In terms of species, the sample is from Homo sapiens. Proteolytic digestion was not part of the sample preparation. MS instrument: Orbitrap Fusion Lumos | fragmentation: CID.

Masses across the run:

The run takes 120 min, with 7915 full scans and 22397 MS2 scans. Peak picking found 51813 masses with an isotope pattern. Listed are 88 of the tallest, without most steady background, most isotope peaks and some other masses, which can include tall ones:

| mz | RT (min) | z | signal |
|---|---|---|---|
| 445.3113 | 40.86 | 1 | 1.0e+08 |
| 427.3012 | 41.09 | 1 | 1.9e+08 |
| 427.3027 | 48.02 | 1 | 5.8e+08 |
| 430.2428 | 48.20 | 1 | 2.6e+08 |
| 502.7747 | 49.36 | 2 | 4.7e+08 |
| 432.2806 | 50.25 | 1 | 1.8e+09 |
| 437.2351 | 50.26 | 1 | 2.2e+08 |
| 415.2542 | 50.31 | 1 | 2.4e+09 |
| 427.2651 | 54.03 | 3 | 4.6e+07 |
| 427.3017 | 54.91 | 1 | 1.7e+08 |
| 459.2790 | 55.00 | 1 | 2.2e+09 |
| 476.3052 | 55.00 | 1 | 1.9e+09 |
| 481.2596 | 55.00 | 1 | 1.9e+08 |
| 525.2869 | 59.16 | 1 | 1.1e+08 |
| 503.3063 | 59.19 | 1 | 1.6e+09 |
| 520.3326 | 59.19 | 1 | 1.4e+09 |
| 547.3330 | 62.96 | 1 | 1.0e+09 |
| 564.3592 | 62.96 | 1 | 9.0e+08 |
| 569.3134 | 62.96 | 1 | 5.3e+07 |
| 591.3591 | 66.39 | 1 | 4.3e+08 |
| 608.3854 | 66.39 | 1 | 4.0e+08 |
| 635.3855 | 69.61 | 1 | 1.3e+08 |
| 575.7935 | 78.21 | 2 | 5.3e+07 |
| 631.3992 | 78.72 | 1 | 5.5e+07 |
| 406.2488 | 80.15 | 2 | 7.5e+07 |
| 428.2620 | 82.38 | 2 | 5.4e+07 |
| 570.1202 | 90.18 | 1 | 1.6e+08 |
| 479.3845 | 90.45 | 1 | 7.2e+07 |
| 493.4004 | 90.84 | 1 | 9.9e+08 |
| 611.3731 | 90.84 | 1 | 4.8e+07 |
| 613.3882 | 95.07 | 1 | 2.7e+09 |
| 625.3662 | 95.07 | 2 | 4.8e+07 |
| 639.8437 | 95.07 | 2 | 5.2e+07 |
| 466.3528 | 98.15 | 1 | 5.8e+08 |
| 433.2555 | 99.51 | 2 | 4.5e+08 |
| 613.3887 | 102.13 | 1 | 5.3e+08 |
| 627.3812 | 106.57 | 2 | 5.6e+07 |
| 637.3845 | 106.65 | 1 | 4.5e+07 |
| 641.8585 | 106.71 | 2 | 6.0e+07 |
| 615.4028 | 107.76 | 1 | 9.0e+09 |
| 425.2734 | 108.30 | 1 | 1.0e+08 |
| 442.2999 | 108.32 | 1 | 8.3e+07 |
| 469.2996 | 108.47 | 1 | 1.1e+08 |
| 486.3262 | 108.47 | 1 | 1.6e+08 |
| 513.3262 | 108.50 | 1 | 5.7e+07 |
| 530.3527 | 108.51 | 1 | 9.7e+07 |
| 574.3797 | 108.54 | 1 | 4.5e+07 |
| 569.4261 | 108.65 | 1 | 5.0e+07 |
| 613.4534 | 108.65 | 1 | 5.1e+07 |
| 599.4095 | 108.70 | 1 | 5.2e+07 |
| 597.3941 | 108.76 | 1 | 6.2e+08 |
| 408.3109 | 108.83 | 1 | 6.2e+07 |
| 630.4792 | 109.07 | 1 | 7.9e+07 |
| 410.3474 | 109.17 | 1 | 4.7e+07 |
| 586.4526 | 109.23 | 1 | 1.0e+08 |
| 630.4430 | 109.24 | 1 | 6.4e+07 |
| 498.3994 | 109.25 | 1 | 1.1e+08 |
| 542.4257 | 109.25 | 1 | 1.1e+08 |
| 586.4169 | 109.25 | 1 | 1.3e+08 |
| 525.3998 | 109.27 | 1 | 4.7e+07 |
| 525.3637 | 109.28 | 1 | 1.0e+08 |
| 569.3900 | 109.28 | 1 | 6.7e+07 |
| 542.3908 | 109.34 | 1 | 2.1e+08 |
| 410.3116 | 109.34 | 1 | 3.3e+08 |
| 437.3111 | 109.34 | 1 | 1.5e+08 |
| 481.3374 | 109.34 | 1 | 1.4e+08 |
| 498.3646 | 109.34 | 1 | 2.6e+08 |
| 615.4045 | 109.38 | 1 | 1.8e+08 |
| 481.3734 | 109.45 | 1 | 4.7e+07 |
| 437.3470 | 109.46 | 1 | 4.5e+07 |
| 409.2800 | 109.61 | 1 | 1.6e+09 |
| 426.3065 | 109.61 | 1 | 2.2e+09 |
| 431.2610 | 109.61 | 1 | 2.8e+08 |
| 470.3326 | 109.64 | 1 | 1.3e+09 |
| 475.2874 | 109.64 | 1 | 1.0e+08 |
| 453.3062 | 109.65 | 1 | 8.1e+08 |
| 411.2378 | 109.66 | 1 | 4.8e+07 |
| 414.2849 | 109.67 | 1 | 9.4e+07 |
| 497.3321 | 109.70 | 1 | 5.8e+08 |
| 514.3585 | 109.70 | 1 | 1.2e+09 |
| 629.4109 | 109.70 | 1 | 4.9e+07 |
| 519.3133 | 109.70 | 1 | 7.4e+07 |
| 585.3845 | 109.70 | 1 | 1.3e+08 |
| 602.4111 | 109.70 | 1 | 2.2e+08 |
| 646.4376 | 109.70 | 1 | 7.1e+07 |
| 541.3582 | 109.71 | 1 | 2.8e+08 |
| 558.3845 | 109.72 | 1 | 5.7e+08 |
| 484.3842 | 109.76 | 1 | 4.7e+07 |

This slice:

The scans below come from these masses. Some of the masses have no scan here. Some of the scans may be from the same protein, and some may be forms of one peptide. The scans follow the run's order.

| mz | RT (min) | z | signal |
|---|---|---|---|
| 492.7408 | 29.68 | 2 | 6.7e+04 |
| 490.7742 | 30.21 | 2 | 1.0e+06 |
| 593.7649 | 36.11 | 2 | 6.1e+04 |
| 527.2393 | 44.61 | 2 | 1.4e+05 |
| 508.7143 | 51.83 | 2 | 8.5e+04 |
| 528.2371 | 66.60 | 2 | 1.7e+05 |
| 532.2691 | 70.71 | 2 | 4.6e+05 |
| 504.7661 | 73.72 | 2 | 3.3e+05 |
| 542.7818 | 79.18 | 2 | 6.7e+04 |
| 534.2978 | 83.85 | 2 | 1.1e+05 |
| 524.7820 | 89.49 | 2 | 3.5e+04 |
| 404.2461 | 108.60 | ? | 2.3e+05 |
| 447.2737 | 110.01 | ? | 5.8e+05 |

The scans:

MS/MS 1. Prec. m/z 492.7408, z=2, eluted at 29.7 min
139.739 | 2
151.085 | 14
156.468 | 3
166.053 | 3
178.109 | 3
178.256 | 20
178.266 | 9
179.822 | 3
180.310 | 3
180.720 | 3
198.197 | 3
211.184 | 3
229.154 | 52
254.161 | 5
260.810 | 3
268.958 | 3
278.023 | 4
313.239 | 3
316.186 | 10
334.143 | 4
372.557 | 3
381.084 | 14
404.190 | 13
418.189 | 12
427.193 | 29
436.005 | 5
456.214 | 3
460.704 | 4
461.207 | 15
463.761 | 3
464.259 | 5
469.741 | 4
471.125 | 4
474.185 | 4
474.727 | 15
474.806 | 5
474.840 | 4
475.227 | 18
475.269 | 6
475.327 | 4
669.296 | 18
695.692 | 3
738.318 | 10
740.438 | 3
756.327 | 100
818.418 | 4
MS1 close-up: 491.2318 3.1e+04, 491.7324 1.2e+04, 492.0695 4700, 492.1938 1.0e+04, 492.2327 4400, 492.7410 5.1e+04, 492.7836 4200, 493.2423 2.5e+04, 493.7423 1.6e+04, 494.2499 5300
Call: RPQDGDSPL (98%)
Fragment matches: 229.154 [y2], 316.186 [y3], 254.161 [b2], 669.296 [b6], 756.327 [b7], 427.193 [b8 2+], 738.318 [b7-H2O], 418.189 [b8-H2O 2+]

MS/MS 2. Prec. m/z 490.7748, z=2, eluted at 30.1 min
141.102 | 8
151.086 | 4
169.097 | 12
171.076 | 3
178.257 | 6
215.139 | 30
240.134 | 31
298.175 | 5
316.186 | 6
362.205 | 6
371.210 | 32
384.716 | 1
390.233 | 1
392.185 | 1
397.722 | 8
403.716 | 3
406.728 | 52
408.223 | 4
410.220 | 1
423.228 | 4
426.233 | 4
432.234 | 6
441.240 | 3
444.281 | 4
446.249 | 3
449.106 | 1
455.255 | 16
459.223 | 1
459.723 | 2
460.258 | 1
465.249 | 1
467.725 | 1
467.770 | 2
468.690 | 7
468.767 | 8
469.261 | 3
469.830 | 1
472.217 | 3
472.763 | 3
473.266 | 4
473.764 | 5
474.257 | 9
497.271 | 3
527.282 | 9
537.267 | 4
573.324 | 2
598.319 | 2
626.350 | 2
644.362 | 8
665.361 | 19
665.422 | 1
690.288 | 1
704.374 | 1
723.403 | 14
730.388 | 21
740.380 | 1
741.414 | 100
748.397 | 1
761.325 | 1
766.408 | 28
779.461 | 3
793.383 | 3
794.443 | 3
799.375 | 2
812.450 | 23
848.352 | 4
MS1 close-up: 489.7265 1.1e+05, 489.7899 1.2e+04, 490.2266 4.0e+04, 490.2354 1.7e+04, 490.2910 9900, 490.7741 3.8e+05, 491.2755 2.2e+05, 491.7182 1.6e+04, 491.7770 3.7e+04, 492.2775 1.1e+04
Call: APAPAEKTPV (99%)
Fragment matches: 215.139 [y2], 316.186 [y3], 444.281 [y4], 573.324 [y5], 644.362 [y6], 741.414 [y7], 371.210 [y7 2+], 812.450 [y8], 406.728 [y8 2+], 455.255 [y9 2+], 169.097 [b2], 240.134 [b3], 408.223 [b5], 537.267 [b6], 665.361 [b7], 766.408 [b8], 432.234 [b9 2+], 298.175 [y3-H2O], 626.350 [y6-H2O], 723.403 [y7-H2O], 362.205 [y7-H2O 2+], 794.443 [y8-H2O], 397.722 [y8-H2O 2+], 446.249 [y9-H2O 2+], 151.086 [b2-H2O], 748.397 [b8-H2O], 423.228 [b9-H2O 2+], 141.102 [a2], 426.233 [int PAEK], 527.282 [int PAEKT]

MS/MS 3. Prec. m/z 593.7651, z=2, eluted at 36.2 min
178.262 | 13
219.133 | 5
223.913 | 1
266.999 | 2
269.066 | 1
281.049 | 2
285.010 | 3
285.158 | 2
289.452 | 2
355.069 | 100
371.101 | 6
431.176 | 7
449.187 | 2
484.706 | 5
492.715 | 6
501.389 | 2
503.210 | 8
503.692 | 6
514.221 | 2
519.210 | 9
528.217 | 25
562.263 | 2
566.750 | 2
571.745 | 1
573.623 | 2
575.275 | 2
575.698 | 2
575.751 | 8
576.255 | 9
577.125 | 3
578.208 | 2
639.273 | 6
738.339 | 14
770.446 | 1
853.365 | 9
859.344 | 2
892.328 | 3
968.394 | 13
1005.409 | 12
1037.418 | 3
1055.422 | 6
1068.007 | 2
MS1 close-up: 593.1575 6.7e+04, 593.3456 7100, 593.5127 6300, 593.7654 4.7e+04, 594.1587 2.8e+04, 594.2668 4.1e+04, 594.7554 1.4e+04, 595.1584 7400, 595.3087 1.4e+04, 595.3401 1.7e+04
Call: SPHSTEVDDSL (99%)
Fragment matches: 219.133 [y2], 449.187 [y4], 639.273 [b6], 738.339 [b7], 853.365 [b8], 968.394 [b9], 484.706 [b9 2+], 1055.422 [b10], 528.217 [b10 2+], 431.176 [y4-H2O], 492.715 [y9-H2O 2+], 1037.418 [b10-H2O], 519.210 [b10-H2O 2+]

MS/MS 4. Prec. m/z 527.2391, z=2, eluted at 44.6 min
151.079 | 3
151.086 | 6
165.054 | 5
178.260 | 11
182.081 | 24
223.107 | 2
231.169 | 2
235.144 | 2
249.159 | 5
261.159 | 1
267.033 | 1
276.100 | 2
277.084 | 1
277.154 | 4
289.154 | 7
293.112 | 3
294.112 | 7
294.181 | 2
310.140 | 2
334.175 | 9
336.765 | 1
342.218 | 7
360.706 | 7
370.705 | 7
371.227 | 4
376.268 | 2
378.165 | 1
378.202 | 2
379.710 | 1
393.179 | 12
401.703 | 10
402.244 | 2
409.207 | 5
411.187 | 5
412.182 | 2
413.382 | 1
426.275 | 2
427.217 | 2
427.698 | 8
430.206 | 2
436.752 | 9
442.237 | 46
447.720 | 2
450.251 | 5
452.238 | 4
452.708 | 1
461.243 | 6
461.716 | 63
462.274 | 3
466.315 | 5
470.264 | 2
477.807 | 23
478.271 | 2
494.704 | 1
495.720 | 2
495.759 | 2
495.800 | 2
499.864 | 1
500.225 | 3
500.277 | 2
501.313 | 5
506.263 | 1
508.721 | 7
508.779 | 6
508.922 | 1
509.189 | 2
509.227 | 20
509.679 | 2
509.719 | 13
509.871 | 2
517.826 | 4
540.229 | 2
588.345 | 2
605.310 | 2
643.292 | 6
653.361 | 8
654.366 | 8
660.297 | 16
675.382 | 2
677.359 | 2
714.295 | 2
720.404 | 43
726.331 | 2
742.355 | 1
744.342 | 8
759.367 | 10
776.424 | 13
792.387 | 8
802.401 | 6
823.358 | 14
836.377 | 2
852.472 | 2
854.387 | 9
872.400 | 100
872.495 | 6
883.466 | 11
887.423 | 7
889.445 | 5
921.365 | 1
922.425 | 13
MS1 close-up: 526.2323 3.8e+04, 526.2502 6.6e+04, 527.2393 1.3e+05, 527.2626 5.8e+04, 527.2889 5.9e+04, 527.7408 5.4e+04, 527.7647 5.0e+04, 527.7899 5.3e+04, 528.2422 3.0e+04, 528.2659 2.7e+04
Call: EPLSSETQY (99%)
Fragment matches: 182.081 [y1], 310.140 [y2], 411.187 [y3], 540.229 [y4], 714.295 [y6], 427.217 [b4], 643.292 [b6], 744.342 [b7], 872.400 [b8], 293.112 [y2-NH3], 393.179 [y3-H2O], 409.207 [b4-H2O], 726.331 [b7-H2O], 854.387 [b8-H2O]
Another precursor seems to contribute: VYDTNPAKF (2+), giving 294.181 [y2], 378.165 [b3], 462.274 [y4], 677.359 [y6], 792.387 [y7], 889.445 [b8]

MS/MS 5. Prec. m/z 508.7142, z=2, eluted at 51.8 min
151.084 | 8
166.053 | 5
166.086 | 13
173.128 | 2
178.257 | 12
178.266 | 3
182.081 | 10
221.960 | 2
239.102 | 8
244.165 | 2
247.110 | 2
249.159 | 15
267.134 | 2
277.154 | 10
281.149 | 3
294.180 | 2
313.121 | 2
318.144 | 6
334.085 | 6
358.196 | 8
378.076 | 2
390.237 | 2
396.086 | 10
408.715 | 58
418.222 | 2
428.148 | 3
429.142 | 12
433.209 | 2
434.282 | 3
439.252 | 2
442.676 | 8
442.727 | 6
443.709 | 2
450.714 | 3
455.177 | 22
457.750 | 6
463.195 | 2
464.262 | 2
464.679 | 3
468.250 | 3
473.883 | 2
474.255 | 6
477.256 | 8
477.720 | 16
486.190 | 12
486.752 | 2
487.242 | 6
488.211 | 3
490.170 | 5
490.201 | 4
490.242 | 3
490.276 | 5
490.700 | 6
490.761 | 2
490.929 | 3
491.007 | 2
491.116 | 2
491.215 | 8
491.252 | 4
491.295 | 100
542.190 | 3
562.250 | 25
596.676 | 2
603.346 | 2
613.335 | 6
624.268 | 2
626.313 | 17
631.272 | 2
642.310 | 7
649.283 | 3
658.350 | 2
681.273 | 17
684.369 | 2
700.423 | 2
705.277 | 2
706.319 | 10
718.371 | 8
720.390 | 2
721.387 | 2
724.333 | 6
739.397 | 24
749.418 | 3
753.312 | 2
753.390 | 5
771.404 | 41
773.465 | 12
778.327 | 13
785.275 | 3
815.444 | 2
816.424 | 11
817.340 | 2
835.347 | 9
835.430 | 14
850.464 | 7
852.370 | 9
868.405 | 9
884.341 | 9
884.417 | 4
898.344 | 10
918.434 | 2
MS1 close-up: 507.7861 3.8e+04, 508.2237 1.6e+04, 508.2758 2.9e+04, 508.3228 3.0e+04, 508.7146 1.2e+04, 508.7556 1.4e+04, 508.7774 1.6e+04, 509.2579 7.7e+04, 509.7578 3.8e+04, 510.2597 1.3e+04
Call: TSFPESEGY (99%)
Fragment matches: 182.081 [y1], 239.102 [y2], 455.177 [y4], 681.273 [y6], 433.209 [b4], 562.250 [b5], 649.283 [b6], 778.327 [b7], 835.347 [b8], 318.144 [b3-H2O], 631.272 [b6-H2O], 817.340 [b8-H2O]
Another precursor seems to contribute: VM(+15.99)SATFAKF (2+), giving 166.086 [y1], 247.110 [b2], 294.180 [y2], 613.335 [y5], 684.369 [y6], 724.333 [b7], 771.404 [y7], 918.434 [y8]

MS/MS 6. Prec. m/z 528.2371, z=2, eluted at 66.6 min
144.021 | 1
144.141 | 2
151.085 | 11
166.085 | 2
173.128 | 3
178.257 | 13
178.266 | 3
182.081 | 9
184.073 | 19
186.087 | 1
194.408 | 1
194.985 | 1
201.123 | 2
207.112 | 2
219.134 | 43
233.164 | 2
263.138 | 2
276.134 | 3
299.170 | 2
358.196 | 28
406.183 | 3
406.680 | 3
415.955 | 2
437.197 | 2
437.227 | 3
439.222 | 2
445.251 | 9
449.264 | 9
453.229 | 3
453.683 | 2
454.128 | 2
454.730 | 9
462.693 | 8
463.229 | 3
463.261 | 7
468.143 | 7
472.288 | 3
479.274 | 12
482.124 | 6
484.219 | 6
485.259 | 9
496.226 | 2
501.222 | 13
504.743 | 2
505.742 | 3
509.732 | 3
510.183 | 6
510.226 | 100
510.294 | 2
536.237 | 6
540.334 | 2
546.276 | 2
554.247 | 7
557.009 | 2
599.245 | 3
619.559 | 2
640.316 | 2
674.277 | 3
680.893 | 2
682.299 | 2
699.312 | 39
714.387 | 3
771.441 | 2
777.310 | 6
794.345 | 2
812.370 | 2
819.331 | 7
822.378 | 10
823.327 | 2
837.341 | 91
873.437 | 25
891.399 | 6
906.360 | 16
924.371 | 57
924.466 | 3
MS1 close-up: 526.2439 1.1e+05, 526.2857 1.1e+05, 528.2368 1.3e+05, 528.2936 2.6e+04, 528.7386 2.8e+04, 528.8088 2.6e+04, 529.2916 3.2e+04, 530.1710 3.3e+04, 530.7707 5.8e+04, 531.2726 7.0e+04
Call: EPFQDGYSL (99%)
Fragment matches: 219.134 [y2], 439.222 [y4], 554.247 [y5], 682.299 [y6], 674.277 [b6], 837.341 [b7], 924.371 [b8], 201.123 [y2-H2O], 536.237 [y5-H2O], 484.219 [b4-H2O], 599.245 [b5-H2O], 819.331 [b7-H2O], 906.360 [b8-H2O]

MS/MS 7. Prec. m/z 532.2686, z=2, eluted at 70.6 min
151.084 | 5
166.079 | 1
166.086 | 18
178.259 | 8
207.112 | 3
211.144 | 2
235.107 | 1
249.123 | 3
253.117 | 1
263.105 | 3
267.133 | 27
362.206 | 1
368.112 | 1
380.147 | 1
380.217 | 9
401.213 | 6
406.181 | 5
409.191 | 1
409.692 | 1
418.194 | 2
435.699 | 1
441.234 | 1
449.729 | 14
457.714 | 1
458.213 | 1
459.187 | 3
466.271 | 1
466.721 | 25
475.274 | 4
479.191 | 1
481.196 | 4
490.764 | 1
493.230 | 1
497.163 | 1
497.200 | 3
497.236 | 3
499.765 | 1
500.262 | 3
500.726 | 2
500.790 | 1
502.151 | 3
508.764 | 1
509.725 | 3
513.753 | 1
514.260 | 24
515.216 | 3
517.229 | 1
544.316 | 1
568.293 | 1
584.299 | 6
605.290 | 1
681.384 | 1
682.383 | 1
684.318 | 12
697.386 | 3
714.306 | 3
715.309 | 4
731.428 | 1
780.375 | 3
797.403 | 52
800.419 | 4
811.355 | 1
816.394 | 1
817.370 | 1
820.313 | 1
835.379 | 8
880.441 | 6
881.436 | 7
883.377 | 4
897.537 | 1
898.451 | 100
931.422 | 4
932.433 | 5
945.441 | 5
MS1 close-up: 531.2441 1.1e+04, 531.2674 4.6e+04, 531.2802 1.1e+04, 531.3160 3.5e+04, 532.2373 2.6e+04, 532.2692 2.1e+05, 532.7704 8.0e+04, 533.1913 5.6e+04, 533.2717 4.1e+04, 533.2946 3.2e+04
Call: LPTENELTF (99%)
Fragment matches: 166.086 [y1], 267.133 [y2], 380.217 [y3], 211.144 [b2], 441.234 [b4], 684.318 [b6], 797.403 [b7], 898.451 [b8], 249.123 [y2-H2O], 362.206 [y3-H2O], 605.290 [y5-H2O], 835.379 [y7-H2O], 932.433 [y8-H2O], 780.375 [b7-NH3], 880.441 [b8-H2O]
Another precursor seems to contribute: IPDEIIDM(+15.99)V (2+), giving 380.147 [y3], 493.230 [y4], 568.293 [b5], 681.384 [b6]

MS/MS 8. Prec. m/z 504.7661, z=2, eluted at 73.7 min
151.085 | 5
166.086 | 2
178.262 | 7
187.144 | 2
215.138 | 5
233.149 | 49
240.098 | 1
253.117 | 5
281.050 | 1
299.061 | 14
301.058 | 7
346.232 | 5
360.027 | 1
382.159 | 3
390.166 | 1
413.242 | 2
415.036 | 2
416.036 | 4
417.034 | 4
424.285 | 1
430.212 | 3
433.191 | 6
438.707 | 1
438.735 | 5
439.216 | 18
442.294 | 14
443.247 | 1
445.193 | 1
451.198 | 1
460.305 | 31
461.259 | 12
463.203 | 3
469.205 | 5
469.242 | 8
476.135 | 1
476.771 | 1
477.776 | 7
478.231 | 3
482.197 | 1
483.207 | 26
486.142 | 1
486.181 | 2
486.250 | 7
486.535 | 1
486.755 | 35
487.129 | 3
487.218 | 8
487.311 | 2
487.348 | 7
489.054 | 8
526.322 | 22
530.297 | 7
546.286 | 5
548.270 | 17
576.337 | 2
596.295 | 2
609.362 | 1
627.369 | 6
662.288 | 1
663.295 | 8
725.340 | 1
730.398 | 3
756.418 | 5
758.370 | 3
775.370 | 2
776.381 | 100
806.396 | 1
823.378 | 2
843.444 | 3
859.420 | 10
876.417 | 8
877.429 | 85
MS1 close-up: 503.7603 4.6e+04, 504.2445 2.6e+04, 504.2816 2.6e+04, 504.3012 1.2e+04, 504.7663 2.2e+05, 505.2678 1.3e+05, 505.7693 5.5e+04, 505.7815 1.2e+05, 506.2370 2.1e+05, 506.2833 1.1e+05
Call: IAVEITESF (99%)
Fragment matches: 166.086 [y1], 253.117 [y2], 382.159 [y3], 483.207 [y4], 596.295 [y5], 725.340 [y6], 413.242 [b4], 526.322 [b5], 627.369 [b6], 756.418 [b7], 843.444 [b8], 806.396 [y7-H2O], 877.429 [y8-H2O], 609.362 [b6-H2O], 443.247 [int VEIT]

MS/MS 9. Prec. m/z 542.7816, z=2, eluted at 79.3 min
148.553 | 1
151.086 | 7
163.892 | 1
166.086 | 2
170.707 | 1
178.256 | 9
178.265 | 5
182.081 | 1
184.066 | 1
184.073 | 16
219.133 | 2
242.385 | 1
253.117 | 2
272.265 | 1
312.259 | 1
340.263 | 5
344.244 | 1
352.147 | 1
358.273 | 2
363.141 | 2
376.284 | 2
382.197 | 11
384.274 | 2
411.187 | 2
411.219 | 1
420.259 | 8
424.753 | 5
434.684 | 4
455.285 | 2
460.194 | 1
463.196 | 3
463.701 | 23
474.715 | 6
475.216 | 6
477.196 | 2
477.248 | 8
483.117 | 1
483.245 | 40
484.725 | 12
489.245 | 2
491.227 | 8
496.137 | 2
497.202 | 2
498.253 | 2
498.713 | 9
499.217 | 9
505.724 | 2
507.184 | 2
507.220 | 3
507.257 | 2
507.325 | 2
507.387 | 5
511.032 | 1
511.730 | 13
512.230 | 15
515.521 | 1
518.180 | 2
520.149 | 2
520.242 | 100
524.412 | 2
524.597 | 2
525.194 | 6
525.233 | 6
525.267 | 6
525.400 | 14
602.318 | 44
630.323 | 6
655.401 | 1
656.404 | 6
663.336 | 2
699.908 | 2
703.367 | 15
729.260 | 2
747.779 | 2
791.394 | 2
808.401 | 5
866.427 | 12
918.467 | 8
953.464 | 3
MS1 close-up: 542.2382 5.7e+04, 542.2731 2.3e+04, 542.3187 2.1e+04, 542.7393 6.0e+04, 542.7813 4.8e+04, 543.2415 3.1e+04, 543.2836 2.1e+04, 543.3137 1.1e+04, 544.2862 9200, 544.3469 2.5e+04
Call: IYPDITYSL (98%)
Fragment matches: 219.133 [y2], 382.197 [y3], 483.245 [y4], 808.401 [y7], 602.318 [b5], 703.367 [b6], 866.427 [b7], 953.464 [b8]

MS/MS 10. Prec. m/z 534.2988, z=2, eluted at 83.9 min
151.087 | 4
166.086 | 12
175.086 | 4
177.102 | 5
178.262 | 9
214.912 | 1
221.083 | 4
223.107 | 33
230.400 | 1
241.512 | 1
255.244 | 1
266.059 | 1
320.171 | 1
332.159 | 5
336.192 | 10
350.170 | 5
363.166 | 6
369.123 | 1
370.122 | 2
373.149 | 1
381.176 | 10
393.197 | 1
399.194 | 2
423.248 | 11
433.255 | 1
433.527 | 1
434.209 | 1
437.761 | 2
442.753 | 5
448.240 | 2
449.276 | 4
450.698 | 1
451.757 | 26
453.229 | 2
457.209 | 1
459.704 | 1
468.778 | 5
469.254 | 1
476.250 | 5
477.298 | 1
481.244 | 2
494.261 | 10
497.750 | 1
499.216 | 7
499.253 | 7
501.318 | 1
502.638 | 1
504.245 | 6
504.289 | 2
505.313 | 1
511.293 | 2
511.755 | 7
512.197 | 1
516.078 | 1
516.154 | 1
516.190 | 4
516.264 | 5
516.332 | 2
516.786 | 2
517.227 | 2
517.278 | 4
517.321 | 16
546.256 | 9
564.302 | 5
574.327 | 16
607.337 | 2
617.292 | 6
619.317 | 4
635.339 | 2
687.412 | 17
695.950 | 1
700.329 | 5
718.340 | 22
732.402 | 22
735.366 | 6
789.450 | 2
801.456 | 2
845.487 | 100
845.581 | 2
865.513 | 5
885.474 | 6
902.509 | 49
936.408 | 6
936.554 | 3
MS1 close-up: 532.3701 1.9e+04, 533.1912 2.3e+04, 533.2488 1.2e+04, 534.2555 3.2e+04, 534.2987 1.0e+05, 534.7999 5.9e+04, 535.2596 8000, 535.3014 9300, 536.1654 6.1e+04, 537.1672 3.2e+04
Call: RYLADLLGF (99%)
Fragment matches: 166.086 [y1], 223.107 [y2], 336.192 [y3], 449.276 [y4], 564.302 [y5], 635.339 [y6], 320.171 [b2], 433.255 [b3], 504.289 [b4], 619.317 [b5], 732.402 [b6], 845.487 [b7], 423.248 [b7 2+], 902.509 [b8], 451.757 [b8 2+], 885.474 [b8-NH3], 442.753 [b8-H2O 2+]
Another precursor seems to contribute: LM(+15.99)SLIINTF (2+), giving 381.176 [y3], 494.261 [y4], 574.327 [b5], 687.412 [b6], 801.456 [b7]

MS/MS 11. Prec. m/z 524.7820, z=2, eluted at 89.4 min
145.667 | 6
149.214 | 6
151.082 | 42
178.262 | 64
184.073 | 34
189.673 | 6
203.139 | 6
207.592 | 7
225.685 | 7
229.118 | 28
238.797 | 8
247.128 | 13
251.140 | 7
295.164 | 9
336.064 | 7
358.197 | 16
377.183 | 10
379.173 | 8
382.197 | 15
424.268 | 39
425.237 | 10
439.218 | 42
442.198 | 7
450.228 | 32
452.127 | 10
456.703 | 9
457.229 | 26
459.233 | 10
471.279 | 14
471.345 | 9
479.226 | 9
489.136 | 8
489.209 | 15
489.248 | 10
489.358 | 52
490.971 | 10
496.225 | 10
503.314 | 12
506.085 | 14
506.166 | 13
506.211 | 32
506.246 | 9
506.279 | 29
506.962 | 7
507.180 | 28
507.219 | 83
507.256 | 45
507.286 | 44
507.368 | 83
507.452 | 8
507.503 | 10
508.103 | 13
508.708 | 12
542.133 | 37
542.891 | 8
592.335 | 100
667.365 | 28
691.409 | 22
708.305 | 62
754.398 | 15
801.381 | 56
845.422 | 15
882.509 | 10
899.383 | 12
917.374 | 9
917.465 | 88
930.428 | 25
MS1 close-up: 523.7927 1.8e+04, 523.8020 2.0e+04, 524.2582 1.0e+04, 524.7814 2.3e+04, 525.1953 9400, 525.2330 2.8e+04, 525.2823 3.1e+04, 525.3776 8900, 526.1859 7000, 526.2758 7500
Call: EVDLPISYL (90%)
Fragment matches: 295.164 [y2], 382.197 [y3], 592.335 [y5], 229.118 [b2], 457.229 [b4], 667.365 [b6], 754.398 [b7], 917.465 [b8], 439.218 [b4-H2O], 425.237 [int VDLP]

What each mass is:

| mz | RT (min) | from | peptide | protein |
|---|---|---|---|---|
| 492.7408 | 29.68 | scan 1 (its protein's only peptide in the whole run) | RPQDGDSPL | GFI1B (rests on one peptide) |
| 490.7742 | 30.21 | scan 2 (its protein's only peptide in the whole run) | APAPAEKTPV | H1-4 (rests on one peptide) |
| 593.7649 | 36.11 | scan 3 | SPHSTEVDDSL | MAP1B |
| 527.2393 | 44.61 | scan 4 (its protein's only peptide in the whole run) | EPLSSETQY | PIP5K1A (or a close relative) (rests on one peptide) |
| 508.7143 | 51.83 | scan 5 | TSFPESEGY | MAP1B |
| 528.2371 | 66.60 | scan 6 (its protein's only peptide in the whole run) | EPFQDGYSL | STK17A (rests on one peptide) |
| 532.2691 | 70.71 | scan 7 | LPTENELTF | NCKAP1 |
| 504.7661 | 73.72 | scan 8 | IAVEITESF | KIF1B |
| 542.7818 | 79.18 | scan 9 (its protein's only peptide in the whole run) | IYPDITYSL | CHRNA3 (rests on one peptide) |
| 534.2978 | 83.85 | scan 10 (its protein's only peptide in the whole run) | RYLADLLGF | ABCC9 (rests on one peptide) |
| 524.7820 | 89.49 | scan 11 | EVDLPISYL | MAP1B |
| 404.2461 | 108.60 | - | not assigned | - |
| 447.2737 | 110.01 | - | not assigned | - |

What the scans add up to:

- Scans 3, 5 and 11: 3 peptides of Microtubule-associated protein 1B (MAP1B, P46821). These scans cover residues 458-466, 1580-1590 and 2015-2023 of its 2468 residues.